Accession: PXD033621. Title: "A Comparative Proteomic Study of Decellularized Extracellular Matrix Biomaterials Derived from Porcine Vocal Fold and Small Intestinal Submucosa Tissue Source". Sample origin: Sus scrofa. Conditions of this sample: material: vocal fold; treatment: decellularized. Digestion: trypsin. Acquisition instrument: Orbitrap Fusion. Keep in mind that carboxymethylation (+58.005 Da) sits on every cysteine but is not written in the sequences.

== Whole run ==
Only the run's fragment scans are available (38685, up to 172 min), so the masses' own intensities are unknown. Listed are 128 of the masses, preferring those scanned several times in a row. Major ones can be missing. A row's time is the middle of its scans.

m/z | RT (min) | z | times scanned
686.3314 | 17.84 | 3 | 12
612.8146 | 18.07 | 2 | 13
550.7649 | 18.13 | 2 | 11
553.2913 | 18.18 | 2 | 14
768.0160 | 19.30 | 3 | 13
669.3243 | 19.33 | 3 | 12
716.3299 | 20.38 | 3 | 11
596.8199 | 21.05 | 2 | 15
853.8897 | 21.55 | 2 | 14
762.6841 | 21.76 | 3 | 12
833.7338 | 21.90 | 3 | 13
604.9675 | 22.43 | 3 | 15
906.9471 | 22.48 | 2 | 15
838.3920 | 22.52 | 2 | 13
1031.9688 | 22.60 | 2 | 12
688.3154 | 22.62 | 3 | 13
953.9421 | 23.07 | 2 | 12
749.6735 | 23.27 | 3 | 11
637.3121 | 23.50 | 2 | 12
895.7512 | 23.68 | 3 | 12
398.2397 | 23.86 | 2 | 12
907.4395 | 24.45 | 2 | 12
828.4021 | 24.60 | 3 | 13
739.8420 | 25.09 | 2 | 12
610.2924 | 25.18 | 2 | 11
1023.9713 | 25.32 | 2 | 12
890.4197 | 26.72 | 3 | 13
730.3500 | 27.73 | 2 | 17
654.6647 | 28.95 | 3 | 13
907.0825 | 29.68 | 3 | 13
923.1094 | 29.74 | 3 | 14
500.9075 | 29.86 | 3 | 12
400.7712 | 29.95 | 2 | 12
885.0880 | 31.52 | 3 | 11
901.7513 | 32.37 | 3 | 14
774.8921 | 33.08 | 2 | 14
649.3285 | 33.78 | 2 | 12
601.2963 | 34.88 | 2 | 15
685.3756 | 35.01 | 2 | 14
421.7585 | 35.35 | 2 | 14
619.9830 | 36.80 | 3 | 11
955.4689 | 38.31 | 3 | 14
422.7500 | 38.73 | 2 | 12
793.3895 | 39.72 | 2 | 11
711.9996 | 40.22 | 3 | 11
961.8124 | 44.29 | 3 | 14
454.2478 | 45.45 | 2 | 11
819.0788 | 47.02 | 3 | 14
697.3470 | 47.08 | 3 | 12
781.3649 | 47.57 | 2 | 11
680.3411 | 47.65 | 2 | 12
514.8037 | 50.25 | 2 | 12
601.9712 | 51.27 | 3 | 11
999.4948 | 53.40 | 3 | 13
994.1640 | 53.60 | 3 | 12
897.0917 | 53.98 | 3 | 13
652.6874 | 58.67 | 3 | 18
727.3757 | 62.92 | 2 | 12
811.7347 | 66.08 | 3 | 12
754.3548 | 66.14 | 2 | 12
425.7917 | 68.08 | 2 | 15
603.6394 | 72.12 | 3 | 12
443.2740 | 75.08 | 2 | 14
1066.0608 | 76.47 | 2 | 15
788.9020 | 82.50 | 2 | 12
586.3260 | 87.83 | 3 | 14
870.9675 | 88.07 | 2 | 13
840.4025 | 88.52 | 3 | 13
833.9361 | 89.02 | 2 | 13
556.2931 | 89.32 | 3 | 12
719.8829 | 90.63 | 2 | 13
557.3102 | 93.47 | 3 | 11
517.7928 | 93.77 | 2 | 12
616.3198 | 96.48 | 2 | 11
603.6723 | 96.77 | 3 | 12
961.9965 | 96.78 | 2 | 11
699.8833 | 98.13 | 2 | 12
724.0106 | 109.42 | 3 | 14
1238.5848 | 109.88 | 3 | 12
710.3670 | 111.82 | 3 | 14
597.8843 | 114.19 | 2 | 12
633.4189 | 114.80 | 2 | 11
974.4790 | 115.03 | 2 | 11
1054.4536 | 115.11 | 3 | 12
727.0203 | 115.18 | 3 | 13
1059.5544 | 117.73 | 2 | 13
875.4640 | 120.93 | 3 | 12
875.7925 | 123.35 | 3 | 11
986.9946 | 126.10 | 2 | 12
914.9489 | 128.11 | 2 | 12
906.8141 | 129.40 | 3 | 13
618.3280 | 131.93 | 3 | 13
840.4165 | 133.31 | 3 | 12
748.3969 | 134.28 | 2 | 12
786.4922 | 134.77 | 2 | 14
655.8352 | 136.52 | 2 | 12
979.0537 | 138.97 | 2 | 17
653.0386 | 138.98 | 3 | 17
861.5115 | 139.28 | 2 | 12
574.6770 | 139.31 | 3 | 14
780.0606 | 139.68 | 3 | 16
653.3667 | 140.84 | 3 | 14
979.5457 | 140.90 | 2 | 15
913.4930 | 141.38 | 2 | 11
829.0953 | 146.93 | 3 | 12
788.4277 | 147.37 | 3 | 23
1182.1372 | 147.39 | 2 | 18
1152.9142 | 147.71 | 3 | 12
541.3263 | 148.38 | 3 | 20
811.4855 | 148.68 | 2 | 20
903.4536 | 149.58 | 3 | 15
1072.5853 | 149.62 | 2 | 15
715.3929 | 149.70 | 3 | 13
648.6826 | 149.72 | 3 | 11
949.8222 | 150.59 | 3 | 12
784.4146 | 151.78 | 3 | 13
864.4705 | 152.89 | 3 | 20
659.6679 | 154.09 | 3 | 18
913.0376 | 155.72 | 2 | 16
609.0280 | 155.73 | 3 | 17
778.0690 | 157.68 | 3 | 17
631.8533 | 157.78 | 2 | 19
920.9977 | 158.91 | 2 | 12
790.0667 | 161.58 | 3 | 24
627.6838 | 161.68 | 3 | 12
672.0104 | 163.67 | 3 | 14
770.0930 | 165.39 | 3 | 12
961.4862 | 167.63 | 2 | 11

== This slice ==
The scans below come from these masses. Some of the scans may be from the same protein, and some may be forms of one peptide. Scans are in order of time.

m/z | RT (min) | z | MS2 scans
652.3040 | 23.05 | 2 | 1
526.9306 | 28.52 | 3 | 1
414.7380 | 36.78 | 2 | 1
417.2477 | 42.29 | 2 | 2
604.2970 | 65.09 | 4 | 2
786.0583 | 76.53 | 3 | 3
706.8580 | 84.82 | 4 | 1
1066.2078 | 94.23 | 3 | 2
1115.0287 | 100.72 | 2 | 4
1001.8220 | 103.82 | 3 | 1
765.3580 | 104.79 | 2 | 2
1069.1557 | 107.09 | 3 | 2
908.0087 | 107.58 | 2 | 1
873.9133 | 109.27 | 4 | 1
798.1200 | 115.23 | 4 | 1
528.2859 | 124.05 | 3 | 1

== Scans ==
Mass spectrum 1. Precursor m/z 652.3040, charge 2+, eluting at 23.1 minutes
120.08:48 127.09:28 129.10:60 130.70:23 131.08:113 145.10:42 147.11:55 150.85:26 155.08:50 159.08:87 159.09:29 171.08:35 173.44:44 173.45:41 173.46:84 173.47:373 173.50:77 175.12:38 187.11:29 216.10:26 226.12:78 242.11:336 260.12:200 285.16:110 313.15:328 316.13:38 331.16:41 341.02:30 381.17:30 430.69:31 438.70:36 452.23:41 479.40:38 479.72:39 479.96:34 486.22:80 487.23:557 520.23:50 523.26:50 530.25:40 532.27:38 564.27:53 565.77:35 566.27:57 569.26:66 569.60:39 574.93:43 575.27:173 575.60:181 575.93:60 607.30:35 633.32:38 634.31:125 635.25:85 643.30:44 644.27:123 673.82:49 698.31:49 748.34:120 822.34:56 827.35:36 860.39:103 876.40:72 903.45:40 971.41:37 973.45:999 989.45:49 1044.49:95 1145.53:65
Annotation: y1 +K at 147.11 | y4 +DEE at 520.23 | y5 +D at 635.25 | y6 +L at 748.34 | y7 +Q at 876.40 | y7^2 at 438.70 | y8 +P at 973.45 | y8^2 at 487.23 | y9 +A at 1044.49 | y10 +T at 1145.53 | b2 +SA at 159.08 | b3 +T at 260.12 | b4 +A at 331.16 | y1-H2O at 129.10 | y10-H2O^2 at 564.27 | b3-H2O at 242.11 | b4-H2O at 313.15 | a2 at 131.08 | precursor-H2O^2 at 643.30 | PQ internal at 226.12 | PQLDD internal at 569.26
Likeliest peptide: SATAPQLDDEEK (99%)

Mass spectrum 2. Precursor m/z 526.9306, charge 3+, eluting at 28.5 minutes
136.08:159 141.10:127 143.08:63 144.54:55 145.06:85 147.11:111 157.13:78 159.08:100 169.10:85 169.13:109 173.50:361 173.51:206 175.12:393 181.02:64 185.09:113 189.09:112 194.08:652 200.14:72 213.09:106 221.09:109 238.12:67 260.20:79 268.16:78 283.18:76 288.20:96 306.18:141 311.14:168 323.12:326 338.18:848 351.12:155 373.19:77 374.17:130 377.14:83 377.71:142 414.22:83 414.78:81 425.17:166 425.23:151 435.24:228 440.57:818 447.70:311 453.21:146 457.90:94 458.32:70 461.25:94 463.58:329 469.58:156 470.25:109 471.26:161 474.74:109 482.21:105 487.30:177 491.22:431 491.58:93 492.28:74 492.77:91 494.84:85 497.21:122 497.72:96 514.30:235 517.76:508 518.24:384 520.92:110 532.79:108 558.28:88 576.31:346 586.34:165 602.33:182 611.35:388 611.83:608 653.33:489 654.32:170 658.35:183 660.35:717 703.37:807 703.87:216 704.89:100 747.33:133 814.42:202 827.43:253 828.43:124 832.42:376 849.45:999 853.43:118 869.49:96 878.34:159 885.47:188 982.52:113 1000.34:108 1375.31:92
Annotation: y1 +R at 175.12 | y2 +Y at 338.18 | y3 +D at 453.21 | y5 +SI at 653.33 | y7 +PV at 849.45 | y7^2 at 425.23 | y9^2 +SK at 532.79 | y10^2 +S at 576.31 | y11^2 +A at 611.83 | y12^2 +P at 660.35 | y12^3 at 440.57 | y13^2 +S at 703.87 | y7-NH3 at 832.42 | a2 at 145.06 | precursor-H2O^3 at 520.92 | PASSK internal at 471.26 | Imm-Y at 136.08
Likeliest peptide: GDSPASSKPVSIDYR (99%)

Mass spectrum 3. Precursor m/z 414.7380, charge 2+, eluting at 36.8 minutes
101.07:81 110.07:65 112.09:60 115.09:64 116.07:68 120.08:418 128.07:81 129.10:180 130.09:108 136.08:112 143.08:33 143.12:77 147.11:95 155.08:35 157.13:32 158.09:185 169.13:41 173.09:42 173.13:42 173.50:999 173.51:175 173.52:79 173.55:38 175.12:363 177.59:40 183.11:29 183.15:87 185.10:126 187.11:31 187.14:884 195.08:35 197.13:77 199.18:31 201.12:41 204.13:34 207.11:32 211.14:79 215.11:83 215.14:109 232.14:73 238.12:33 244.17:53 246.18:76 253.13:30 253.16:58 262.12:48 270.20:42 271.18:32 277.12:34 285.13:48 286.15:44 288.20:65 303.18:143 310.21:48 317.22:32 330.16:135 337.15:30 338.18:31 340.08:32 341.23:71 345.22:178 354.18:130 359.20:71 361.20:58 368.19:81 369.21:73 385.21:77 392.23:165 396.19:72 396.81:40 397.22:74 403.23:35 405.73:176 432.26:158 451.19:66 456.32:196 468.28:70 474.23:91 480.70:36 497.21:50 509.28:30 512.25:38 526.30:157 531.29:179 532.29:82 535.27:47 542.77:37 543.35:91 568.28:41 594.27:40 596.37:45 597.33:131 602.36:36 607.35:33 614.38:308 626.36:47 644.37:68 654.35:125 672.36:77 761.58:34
Annotation: y1 +R at 175.12 | y2 +G at 232.14 | y3 +A at 303.18 | y5 +DL at 531.29 | y6 +L at 644.37 | b1 +(fo)-R at 185.10 | b4 +LDL at 526.30 | b5 +A at 597.33 | b6 +G at 654.35 | y1-NH3 at 158.09 | y2-NH3 at 215.11 | y3-NH3 at 286.15 | y6-H2O at 626.36 | b3-NH3 at 396.19 | b4-NH3 at 509.28 | a2 at 270.20 | precursor-H2O^2 at 405.73 | Imm-R-NH3 at 112.09
Likeliest peptide: (fo)-RLDLAGR (90%)

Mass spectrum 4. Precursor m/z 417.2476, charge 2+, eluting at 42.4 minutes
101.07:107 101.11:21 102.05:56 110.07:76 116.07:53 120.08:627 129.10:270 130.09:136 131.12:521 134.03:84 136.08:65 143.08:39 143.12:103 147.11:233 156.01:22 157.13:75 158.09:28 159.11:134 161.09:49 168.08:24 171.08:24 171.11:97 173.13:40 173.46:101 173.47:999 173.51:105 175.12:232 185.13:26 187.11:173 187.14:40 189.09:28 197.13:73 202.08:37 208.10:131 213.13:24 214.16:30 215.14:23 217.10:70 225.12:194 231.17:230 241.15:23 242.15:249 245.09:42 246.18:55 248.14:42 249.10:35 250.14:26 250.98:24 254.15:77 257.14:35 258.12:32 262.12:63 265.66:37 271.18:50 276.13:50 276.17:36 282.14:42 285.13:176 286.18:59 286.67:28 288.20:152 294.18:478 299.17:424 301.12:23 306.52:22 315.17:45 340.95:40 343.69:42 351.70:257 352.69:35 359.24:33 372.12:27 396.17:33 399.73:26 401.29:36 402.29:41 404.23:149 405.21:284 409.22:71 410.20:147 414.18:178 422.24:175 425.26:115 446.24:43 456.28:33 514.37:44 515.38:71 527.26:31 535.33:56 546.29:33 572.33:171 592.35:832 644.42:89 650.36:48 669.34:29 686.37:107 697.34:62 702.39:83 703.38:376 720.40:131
Annotation: y1 +K at 147.11 | y2 +F at 294.18 | y3 +Q at 422.24 | y5 +GI at 592.35 | y6 +Q at 720.40 | b2 +LQ at 242.15 | b3 +G at 299.17 | y1-H2O at 129.10 | y1-NH3 at 130.09 | y2-H2O at 276.17 | y3-H2O at 404.23 | y3-NH3 at 405.21 | y6-NH3 at 703.38 | b2-NH3 at 225.12 | b3-NH3 at 282.14 | a2 at 214.16 | a3 at 271.18 | GIQF internal at 446.24 | Imm-Q at 101.07 | Imm-K at 101.11 | Imm-F at 120.08
Likeliest peptide: LQGIQFK (99%)

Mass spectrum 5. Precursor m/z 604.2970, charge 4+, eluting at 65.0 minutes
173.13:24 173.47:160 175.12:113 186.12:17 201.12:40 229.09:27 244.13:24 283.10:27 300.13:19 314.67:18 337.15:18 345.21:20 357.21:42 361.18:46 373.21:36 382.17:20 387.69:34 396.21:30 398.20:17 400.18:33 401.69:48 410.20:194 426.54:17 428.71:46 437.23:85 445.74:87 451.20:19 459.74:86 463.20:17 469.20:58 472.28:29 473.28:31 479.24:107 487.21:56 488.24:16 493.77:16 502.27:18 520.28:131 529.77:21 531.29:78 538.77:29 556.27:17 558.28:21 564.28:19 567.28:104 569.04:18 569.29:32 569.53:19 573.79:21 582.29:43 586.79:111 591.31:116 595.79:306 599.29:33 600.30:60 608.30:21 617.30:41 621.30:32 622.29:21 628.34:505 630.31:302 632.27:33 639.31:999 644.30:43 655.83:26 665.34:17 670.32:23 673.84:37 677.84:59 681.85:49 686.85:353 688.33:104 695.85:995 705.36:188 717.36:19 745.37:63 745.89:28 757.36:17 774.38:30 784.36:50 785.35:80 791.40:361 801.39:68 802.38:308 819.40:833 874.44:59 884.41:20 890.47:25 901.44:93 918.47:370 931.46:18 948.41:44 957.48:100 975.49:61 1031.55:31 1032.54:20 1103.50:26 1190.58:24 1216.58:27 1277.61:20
Annotation: none made
Likeliest peptide: none found

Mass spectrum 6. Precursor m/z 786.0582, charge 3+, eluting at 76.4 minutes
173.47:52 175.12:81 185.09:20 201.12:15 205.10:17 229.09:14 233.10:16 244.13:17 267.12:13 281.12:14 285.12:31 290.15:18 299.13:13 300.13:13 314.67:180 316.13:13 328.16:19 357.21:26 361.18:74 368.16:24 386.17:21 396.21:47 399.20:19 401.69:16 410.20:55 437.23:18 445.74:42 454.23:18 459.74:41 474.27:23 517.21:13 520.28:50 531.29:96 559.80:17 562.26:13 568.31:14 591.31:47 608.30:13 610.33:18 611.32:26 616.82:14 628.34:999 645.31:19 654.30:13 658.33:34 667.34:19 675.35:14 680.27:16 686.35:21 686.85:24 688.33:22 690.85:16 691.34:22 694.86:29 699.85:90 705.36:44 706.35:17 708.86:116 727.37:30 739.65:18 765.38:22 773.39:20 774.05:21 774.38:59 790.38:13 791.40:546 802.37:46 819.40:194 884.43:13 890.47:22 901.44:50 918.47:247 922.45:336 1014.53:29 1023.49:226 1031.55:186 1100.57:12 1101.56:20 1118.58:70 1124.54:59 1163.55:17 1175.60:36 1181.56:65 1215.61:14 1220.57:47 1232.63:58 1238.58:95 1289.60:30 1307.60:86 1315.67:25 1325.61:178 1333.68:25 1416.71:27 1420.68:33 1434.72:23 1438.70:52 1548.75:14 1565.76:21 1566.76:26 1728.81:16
Annotation: y1 +R at 175.12 | y2 +D at 290.15 | y3 +A at 361.18 | y4 +I at 474.27 | y5 +G at 531.29 | y6 +P at 628.34 | y6^2 at 314.67 | y7 +Y at 791.40 | y7^2 at 396.21 | y8 +M at 922.45 | y9 +T at 1023.49 | y10 +T at 1124.54 | y11 +G at 1181.56 | y12 +G at 1238.58 | y13 +S at 1325.61 | y14 +L at 1438.70 | b2 +KD at 244.13 | b3 +L at 357.21 | b4 +Y at 520.28 | b5 +A at 591.31 | b6 +N at 705.36 | b7 +N at 819.40 | b7^2 at 410.20 | b8 +V at 918.47 | b8^2 at 459.74 | b9 +L at 1031.55 | b10 +S at 1118.58 | b10^2 at 559.80 | b11 +G at 1175.60 | b12 +G at 1232.63 | b12^2 at 616.82 | b13 +T at 1333.68 | b13^2 at 667.34 | b14 +T at 1434.72 | b15 +M at 1565.76 | y6-H2O at 610.33 | y6-NH3 at 611.32 | y7-NH3 at 774.38 | y11-H2O at 1163.55 | y12-H2O at 1220.57 | y13-H2O at 1307.60 | y13-H2O^2 at 654.30 | y14-H2O at 1420.68 | b6-NH3 at 688.33 | b7-NH3 at 802.37 | b7-NH3^2 at 401.69 | b8-NH3 at 901.44 | b9-NH3 at 1014.53 | b10-H2O at 1100.57 | b10-NH3 at 1101.56 | b12-NH3^2 at 608.30 | b13-H2O at 1315.67 | b13-H2O^2 at 658.33 | b14-H2O at 1416.71 | b14-H2O^2 at 708.86 | b15-NH3 at 1548.75 | a8 at 890.47 | LS internal at 201.12 | TM-CO internal at 205.10 | NN internal at 229.09 | TM internal at 233.10 | ANN internal at 300.13 | NNV internal at 328.16 | ANNV internal at 399.20 | PGIAD internal at 454.23 | b15+i at 1566.76
Likeliest peptide: KDLYANNVLSGGTTMYPGIADR (99%)

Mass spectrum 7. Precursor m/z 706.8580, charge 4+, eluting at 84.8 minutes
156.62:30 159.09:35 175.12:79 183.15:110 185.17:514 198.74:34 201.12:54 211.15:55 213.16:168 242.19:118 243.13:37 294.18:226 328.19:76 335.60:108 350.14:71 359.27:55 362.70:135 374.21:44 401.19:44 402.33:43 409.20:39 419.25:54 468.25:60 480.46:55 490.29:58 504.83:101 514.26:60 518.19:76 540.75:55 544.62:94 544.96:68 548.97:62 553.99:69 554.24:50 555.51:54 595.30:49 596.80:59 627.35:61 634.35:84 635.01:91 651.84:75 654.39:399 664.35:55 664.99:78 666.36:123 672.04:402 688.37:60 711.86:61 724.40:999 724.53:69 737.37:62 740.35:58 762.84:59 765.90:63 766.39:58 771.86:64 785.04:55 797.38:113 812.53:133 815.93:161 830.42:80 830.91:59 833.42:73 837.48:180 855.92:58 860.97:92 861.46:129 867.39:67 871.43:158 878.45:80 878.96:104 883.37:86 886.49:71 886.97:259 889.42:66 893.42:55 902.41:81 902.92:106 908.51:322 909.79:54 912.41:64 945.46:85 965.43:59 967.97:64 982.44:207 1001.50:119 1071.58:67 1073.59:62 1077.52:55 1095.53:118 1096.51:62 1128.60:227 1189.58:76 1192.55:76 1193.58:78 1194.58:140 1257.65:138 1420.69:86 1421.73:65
Annotation: y1 +R at 175.12 | y3 +IM at 419.25 | y4 +A at 490.29 | y5 +H at 627.35 | y6 +P at 724.40 | y6^2 at 362.70 | y7 +L at 837.48 | y8 +A at 908.51 | y9 +Y at 1071.58 | y10 +G at 1128.60 | y11 +E at 1257.65 | y12 +Y at 1420.69 | y14^2 +PI at 815.93 | y24^3 at 871.43 | b2 +VL at 213.16 | b3 +D at 328.19 | b11 at 1095.53 | b12 +V at 1194.58 | b11-H2O at 1077.52 | a2 at 185.17 | YEG internal at 350.14 | PIY internal at 374.21
Likeliest peptide: VLDSGDGVTHNVPIYEGYALPHAIMR (99%)

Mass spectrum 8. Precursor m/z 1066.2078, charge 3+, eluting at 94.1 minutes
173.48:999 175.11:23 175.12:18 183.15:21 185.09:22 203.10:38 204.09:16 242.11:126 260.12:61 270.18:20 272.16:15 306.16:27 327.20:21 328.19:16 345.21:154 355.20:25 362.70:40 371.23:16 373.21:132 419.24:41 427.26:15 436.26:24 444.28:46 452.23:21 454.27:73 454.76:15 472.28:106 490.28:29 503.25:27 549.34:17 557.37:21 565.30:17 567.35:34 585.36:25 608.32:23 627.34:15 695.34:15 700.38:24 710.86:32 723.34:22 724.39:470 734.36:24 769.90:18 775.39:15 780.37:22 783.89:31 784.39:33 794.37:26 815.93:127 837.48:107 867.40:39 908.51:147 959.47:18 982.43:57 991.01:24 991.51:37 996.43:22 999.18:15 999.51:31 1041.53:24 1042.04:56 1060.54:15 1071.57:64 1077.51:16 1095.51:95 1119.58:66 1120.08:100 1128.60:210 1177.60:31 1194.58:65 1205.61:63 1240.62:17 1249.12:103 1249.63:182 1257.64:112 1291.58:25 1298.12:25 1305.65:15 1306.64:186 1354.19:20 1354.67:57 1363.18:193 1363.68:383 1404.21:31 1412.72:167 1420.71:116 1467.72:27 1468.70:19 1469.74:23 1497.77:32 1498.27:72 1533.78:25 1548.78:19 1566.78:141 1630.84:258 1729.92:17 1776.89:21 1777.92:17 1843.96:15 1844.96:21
Compared with scan 7, this peptide measures about 372.20 Da heavier. Shared peaks include that scan's y6^2, y7, y8, y9, y10, y11, y12 and y14^2. Moved by the same mass: that scan's b2 to 585.36 (b6 here), b3 to 700.38 (b7 here), b11 to 1467.72 (b15 here), b12 to 1566.78 (b16 here).
Annotation: y1 +R at 175.12 | y2 +M at 306.16 | y3 +I at 419.24 | y4 +A at 490.28 | y5 +H at 627.34 | y6 +P at 724.39 | y6^2 at 362.70 | y7 +L at 837.48 | y8 +A at 908.51 | y8^2 at 454.76 | y9 +Y at 1071.57 | y10 +G at 1128.60 | y11 +E at 1257.64 | y12 +Y at 1420.71 | y12^2 at 710.86 | y13 +I at 1533.78 | y14 +P at 1630.84 | y14^2 at 815.93 | y15 +V at 1729.92 | y16 +N at 1843.96 | y17^2 +H at 991.01 | y18^2 +T at 1041.53 | y20^2 +GV at 1119.58 | y22^2 +GD at 1205.61 | y23^2 +S at 1249.12 | y24^2 +D at 1306.64 | y25^2 +L at 1363.18 | y26^2 +V at 1412.72 | y28^2 +GI at 1497.77 | b2 +TT at 203.10 | b3 +G at 260.12 | b4 +I at 373.21 | b5 +V at 472.28 | b6 +L at 585.36 | b7 +D at 700.38 | b10 +SGD at 959.47 | b15 at 1467.72 | b15^2 at 734.36 | b16 +V at 1566.78 | b16^2 at 783.89 | b18 +PI at 1776.89 | b26^2 at 1354.19 | y11-NH3 at 1240.62 | y24-NH3^2 at 1298.12 | y25-NH3^2 at 1354.67 | y26-NH3^2 at 1404.21 | b2-H2O at 185.09 | b3-H2O at 242.11 | b4-H2O at 355.20 | b5-H2O at 454.27 | b6-H2O at 567.35 | b16-H2O at 1548.78 | b16-NH3^2 at 775.39 | a2 at 175.11 | a4 at 345.21 | a5 at 444.28 | a6 at 557.37 | precursor-NH3^3 at 1060.54 | GIV internal at 270.18 | TGI internal at 272.16 | VLD internal at 328.19 | TGIV internal at 371.23 | VTHN internal at 452.23 | PIYE internal at 503.25 | b16^2+i at 784.39 | y17^2+i at 991.51 | y18^2+i at 1042.04 | y20^2+i at 1120.08 | y23^2+i at 1249.63 | y25^2+i at 1363.68 | y28^2+i at 1498.27 | y16+i at 1844.96
Likeliest peptide: TTGIVLDSGDGVTHNVPIYEGYALPHAIMR (99%)

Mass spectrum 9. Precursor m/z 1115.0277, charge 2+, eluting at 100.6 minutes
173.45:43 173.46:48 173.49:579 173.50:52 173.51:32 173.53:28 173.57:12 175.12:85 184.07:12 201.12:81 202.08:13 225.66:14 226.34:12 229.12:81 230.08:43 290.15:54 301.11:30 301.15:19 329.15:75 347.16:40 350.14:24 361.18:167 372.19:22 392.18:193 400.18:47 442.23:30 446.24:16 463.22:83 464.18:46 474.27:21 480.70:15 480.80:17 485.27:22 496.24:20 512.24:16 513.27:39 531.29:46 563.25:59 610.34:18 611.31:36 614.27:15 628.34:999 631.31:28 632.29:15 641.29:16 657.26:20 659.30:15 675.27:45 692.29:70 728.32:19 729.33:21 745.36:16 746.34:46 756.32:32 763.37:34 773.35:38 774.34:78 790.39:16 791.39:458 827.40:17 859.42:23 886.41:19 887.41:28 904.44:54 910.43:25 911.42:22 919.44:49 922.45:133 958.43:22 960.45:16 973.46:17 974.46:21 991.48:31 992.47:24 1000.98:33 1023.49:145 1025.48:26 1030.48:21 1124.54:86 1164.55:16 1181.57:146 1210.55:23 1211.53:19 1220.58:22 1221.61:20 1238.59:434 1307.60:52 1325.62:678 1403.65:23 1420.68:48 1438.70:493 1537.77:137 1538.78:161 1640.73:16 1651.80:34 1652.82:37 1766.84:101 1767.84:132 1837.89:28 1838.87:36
Against scan 6, this peptide measures about 127.11 Da lighter. Recurring here: that scan's y7, y8, y9, y10, y11, y12, y13 and y14. Shifted by that mass: that scan's b7 to 692.29 (b6 here), b9 to 904.44 (b8 here), b10 to 991.48 (b9 here), b14 to 1307.60 (b13 here).
Annotation: y1 +R at 175.12 | y2 +D at 290.15 | y3 +A at 361.18 | y4 +I at 474.27 | y5 +G at 531.29 | y6 +P at 628.34 | y7 +Y at 791.39 | y8 +M at 922.45 | y9 +T at 1023.49 | y10 +T at 1124.54 | y11 +G at 1181.57 | y12 +G at 1238.59 | y13 +S at 1325.62 | y14 +L at 1438.70 | y15 +V at 1537.77 | y16 +N at 1651.80 | y17 +N(deam) at 1766.84 | y18 +A at 1837.89 | y18^2 at 919.44 | y19^2 +Y at 1000.98 | b2 +DL at 229.12 | b3 +Y at 392.18 | b4 +A at 463.22 | b6 +N(deam)N at 692.29 | b8 +VL at 904.44 | b9 +S at 991.48 | b13 at 1307.60 | y6-H2O at 610.34 | y6-NH3 at 611.31 | y11-NH3 at 1164.55 | y12-H2O at 1220.58 | y14-H2O at 1420.68 | y18-H2O^2 at 910.43 | y19-NH3^2 at 992.47 | b6-NH3 at 675.27 | b7-H2O at 773.35 | b7-NH3 at 774.34 | b8-NH3 at 887.41 | b9-H2O at 973.46 | b9-NH3 at 974.46 | b10-H2O at 1030.48 | a2 at 201.12 | SGG-H2O internal at 184.07 | SGG internal at 202.08 | N(deam)N internal at 230.08 | AN(deam)N internal at 301.11 | N(deam)NV internal at 329.15 | YAN(deam) internal at 350.14 | AN(deam)NV internal at 400.18 | N(deam)NVL internal at 442.23 | YAN(deam)N internal at 464.18 | y15+i at 1538.78 | y17+i at 1767.84
Likeliest peptide: DLYAN(deam)NVLSGGTTMYPGIADR (60%) / DLYANN(deam)VLSGGTTMYPGIADR (35%)

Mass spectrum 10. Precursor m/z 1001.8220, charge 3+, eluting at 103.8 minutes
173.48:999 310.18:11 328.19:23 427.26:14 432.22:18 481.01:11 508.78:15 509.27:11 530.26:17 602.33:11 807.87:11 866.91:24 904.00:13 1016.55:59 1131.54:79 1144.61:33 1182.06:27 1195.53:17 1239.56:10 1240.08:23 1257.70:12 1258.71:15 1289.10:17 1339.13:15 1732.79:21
Annotation: y14 at 1732.79 | y14^2 at 866.91 | y19^2 at 1131.54 | y20^2 +T at 1182.06 | y21^2 +D at 1239.56 | y22^2 +V at 1289.10 | b3 +EVV at 328.19 | b4 +V at 427.26 | b3-H2O at 310.18
Likeliest peptide: EVVVVDTPGIFDPEVQEEDTVKEICR (60%)

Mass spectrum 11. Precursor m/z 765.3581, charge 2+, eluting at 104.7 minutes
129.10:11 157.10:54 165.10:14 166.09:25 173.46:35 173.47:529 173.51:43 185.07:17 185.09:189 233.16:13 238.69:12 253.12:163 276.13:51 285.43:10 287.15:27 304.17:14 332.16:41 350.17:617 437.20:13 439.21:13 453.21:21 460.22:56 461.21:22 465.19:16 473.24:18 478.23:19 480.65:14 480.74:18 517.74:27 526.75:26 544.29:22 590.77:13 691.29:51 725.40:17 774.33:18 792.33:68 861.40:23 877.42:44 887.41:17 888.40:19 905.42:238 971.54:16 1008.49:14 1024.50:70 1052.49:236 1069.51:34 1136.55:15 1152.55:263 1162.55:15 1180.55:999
Annotation: y1 +F at 166.09 | y2 +S at 253.12 | y3 +P at 350.17 | y4 +Q at 478.23 | b2 +FR at 304.17 | b3 +C at 465.19 | b5 +PE at 691.29 | b6 +T at 792.33 | b7 +L at 905.42 | b7^2 at 453.21 | b8 +F at 1052.49 | b8^2 at 526.75 | b9 +Q at 1180.55 | b9^2 at 590.77 | y3-H2O at 332.16 | y4-H2O at 460.22 | b2-NH3 at 287.15 | b6-H2O at 774.33 | b7-H2O at 887.41 | b7-NH3 at 888.40 | b8-H2O^2 at 517.74 | a3 at 437.20 | a7 at 877.42 | a8 at 1024.50 | a9 at 1152.55 | PS-CO internal at 157.10 | PS internal at 185.09 | FQ internal at 276.13
Likeliest peptide: FRCPETLFQPSF (99%)

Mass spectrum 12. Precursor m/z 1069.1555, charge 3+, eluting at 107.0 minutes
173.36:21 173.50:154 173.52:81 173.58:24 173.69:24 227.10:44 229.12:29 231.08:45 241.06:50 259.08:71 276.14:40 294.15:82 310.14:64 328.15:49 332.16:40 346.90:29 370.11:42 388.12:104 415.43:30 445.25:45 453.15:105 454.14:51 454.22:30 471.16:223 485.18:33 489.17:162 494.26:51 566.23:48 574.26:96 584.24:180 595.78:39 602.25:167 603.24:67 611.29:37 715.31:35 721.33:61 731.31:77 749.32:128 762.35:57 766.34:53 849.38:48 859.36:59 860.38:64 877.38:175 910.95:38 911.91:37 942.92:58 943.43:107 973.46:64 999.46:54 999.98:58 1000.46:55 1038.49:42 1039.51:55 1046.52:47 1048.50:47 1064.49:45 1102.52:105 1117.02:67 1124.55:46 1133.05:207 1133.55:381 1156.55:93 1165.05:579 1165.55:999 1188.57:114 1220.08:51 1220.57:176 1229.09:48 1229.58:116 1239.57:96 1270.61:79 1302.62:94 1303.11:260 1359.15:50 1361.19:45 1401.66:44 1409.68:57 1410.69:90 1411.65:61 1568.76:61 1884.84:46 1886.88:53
Annotation: y2 +M(ox)K at 294.15 | y4 +SI at 494.26 | y8 at 973.46 | y9 +E at 1102.52 | y10 +H at 1239.57 | y12 +GI at 1409.68 | y17 at 1884.84 | y17^2 at 942.92 | y18^2 +I at 999.46 | y21^2 +PSF at 1165.05 | y22^2 +Q at 1229.09 | y23^2 +F at 1302.62 | y24^2 +L at 1359.15 | b2 +CP at 259.08 | b3 +E at 388.12 | b4 +T at 489.17 | b5 +L at 602.25 | b6 +F at 749.32 | b7 +Q at 877.38 | y10-H2O^2 at 611.29 | y19-NH3^2 at 1064.49 | y21-CH4SO^2 at 1133.05 | y21-NH3^2 at 1156.55 | y22-H2O^2 at 1220.08 | y22-NH3^2 at 1220.57 | y23-CH4SO^2 at 1270.61 | b2-H2O at 241.06 | b3-H2O at 370.11 | b4-H2O at 471.16 | b5-H2O at 584.24 | b6-H2O at 731.31 | b7-H2O at 859.36 | a2 at 231.08 | a5 at 574.26 | a6 at 721.33 | a7 at 849.38 | PE internal at 227.10 | FQ internal at 276.14 | PET-H2O internal at 310.14 | PET internal at 328.15 | PSF internal at 332.16 | PSFI internal at 445.25 | b7-H2O+i at 860.38 | y21-CH4SO^2+i at 1133.55 | y21^2+i at 1165.55
Likeliest peptide: CPETLFQPSFIGMESAGIHETTYNSIM(ox)K (99%)

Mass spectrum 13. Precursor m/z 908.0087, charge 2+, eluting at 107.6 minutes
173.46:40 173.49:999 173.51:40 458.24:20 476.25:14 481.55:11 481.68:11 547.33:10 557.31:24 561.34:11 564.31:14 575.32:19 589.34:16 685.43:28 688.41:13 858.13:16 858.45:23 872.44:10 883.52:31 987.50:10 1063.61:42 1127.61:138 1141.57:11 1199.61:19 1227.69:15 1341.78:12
Annotation: y7 at 685.43 | y9 +PT at 883.52 | y11 +PM(ox) at 1127.61 | y11^2 at 564.31 | b5 at 476.25 | b6 +L at 589.34 | b7 +V at 688.41 | y11-CH4SO at 1063.61 | b5-H2O at 458.24 | a6 at 561.34
Likeliest peptide: GISAFLVPM(ox)PTPGLTLGK (90%)

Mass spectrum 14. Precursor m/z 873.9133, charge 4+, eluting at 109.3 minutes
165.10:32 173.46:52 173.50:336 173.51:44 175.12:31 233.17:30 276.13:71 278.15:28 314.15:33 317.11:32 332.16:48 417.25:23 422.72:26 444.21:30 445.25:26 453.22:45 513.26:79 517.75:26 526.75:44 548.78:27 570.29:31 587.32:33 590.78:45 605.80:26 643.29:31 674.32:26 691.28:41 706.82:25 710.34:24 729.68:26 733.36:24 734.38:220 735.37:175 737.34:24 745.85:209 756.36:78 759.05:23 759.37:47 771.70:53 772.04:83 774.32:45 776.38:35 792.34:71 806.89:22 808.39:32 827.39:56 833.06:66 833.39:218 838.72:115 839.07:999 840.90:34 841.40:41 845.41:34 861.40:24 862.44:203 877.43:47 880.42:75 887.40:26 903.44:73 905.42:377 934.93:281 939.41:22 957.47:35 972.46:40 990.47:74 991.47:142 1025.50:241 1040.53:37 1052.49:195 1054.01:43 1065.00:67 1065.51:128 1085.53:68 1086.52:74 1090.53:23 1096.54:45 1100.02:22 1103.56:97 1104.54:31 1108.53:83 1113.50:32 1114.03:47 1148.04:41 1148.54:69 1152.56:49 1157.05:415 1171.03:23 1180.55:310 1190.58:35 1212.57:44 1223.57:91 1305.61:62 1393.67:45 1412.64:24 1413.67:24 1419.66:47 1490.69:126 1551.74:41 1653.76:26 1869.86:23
Relative to scan 11, the neutral mass is about 1962.92 Da heavier. Recurring here: scan 11's b5, b6, b7, b7^2, b8, b8^2, b9 and b9^2.
Annotation: y2 +MK at 278.15 | y8 at 957.47 | y9 +E at 1086.52 | y10 +H at 1223.57 | y12 +GI at 1393.67 | y14 +SA at 1551.74 | y14^2 at 776.38 | y15^2 +E at 840.90 | y17^2 +GM at 934.93 | y18^2 +I at 991.47 | y19^2 +F at 1065.00 | y19^3 at 710.34 | y20^2 +S at 1108.53 | y21^2 +P at 1157.05 | y21^3 at 771.70 | b5 at 691.28 | b6 +T at 792.34 | b7 +L at 905.42 | b7^2 at 453.22 | b8 +F at 1052.49 | b8^2 at 526.75 | b9 +Q at 1180.55 | b9^2 at 590.78 | b12^2 +PSF at 756.36 | b14^2 +IG at 841.40 | y20-NH3^2 at 1100.02 | y21-H2O^2 at 1148.04 | y21-NH3^2 at 1148.54 | y22-NH3^2 at 1212.57 | b6-H2O at 774.32 | b7-H2O at 887.40 | b7-H2O^2 at 444.21 | b8-H2O^2 at 517.75 | a7 at 877.43 | a9 at 1152.56 | PSF-H2O internal at 314.15 | PSF internal at 332.16 | PSFI internal at 445.25 | y21^3+i at 772.04 | y19^2+i at 1065.51
Likeliest peptide: FRCPETLFQPSFIGMESAGIHETTYNSIMK (99%)

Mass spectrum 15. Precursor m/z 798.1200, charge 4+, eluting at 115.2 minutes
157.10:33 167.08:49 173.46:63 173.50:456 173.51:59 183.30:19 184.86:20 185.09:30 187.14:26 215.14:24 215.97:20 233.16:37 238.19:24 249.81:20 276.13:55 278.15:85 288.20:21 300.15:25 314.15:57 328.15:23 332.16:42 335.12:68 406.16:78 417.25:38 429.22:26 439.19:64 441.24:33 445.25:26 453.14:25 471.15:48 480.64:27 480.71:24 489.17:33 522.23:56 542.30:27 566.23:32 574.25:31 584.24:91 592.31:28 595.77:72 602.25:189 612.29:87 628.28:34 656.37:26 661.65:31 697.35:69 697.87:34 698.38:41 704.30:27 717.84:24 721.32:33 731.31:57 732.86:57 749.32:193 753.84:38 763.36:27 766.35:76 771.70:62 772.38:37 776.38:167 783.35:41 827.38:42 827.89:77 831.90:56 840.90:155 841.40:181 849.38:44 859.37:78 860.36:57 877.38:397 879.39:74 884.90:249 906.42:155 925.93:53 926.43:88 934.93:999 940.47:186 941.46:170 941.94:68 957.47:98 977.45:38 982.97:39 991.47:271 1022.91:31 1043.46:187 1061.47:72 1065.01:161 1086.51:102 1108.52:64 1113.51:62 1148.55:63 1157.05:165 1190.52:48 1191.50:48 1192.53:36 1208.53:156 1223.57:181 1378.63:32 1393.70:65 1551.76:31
Relative to scan 12, this peptide measures about 15.99 Da lighter. Shared peaks include that scan's b4, b5, b6 and b7. Moved by the same mass, divided by the ion's charge: scan 12's y2 to 278.15, y8 to 957.47, y9 to 1086.51, y10 to 1223.57, y17^2 to 934.93.
Annotation: y2 +MK at 278.15 | y5 +NSI at 592.31 | y8 +TTY at 957.47 | y9 +E at 1086.51 | y10 +H at 1223.57 | y10^2 at 612.29 | y12^2 +GI at 697.35 | y13^2 +A at 732.86 | y14 +S at 1551.76 | y14^2 at 776.38 | y15^2 +E at 840.90 | y16^2 +M at 906.42 | y17^2 +G at 934.93 | y18^2 +I at 991.47 | y19^2 +F at 1065.01 | y20^2 +S at 1108.52 | y21^2 +P at 1157.05 | y21^3 at 771.70 | b4 at 489.17 | b5 +L at 602.25 | b6 +F at 749.32 | b7 +Q at 877.38 | b9 +PS at 1061.47 | b10 +F at 1208.53 | b12 +IG at 1378.63 | y15-H2O^2 at 831.90 | y17-H2O^2 at 925.93 | y18-NH3^2 at 982.97 | y21-NH3^2 at 1148.55 | b4-H2O at 471.15 | b5-H2O at 584.24 | b6-H2O at 731.31 | b7-H2O at 859.37 | b7-NH3 at 860.36 | b9-H2O at 1043.46 | b10-H2O at 1190.52 | b10-NH3 at 1191.50 | a6 at 721.32 | a7 at 849.38 | PS-CO internal at 157.10 | PS-H2O internal at 167.08 | PS internal at 185.09 | TL-CO internal at 187.14 | TL internal at 215.14 | FQ internal at 276.13 | PSF-H2O internal at 314.15 | PET internal at 328.15 | PSF internal at 332.16 | PETL internal at 441.24 | PSFI internal at 445.25 | y15^2+i at 841.40 | y17-H2O^2+i at 926.43
Likeliest peptide: CPETLFQPSFIGMESAGIHETTYNSIMK (95%)

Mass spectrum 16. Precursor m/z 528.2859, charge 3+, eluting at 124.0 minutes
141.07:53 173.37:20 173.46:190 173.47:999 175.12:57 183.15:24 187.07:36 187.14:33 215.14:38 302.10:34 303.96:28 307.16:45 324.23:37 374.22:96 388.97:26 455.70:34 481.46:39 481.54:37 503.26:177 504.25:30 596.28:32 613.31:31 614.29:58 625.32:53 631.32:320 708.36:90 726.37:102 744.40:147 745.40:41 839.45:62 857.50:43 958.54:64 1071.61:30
Annotation: y1 +R at 175.12 | y3 +AQ at 374.22 | y4 +E at 503.26 | y5 +Q at 631.32 | y6 +L at 744.40 | y7 +L at 857.50 | y8 +T at 958.54 | y9 +L at 1071.61 | b2 +AD at 187.07 | b3 +D at 302.10 | b6 +PLL at 625.32 | b7 +T at 726.37 | b8 +L at 839.45 | y5-H2O at 613.31 | y5-NH3 at 614.29 | y5-H2O^2 at 307.16 | b7-H2O at 708.36 | LT-CO internal at 187.14 | LT internal at 215.14 | PLL internal at 324.23
Likeliest peptide: ADDPLLTLLQEAQR (99%)

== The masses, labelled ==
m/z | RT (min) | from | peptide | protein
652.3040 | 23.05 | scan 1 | SATAPQLDDEEK | DUF3456 domain-containing protein (A0A4X1VBV2)
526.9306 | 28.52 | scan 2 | GDSPASSKPVSIDYR | Fibronectin (A0A8D1YVG8)
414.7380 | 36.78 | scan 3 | (fo)-RLDLAGR | ACTA1 (or a close relative)
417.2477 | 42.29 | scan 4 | LQGIQFK | ACADS
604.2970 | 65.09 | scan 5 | unassigned | -
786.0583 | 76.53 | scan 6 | KDLYANNVLSGGTTMYPGIADR | a variant or close relative of ACTA1
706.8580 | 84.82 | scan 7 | VLDSGDGVTHNVPIYEGYALPHAIMR | ACTA1
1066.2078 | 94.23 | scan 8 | TTGIVLDSGDGVTHNVPIYEGYALPHAIMR | ACTA1
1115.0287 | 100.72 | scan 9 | DLYAN(deam)NVLSGGTTMYPGIADR (site uncertain) | a variant or close relative of ACTA1
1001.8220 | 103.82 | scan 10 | EVVVVDTPGIFDPEVQEEDTVKEICR (uncertain) | GIMAP4, if the peptide is right
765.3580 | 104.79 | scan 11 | FRCPETLFQPSF | ACTA1
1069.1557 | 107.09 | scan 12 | CPETLFQPSFIGMESAGIHETTYNSIM(ox)K | ACTA1
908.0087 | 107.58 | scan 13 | GISAFLVPM(ox)PTPGLTLGK | a variant or close relative of ACADS
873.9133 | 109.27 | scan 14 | FRCPETLFQPSFIGMESAGIHETTYNSIMK | ACTA1
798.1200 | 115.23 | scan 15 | CPETLFQPSFIGMESAGIHETTYNSIMK | ACTA1
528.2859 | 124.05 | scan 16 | ADDPLLTLLQEAQR | DCPS

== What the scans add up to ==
- Scans 3, 6, 7, 8, 9, 11, 12, 14 and 15: 8 peptides of Actin, alpha skeletal muscle (ACTA1, P68137) or of its close relatives.
- Scans 4 and 13: 2 peptides of Short-chain specific acyl-CoA dehydrogenase, mitochondrial (ACADS, P79273) or of its close relatives.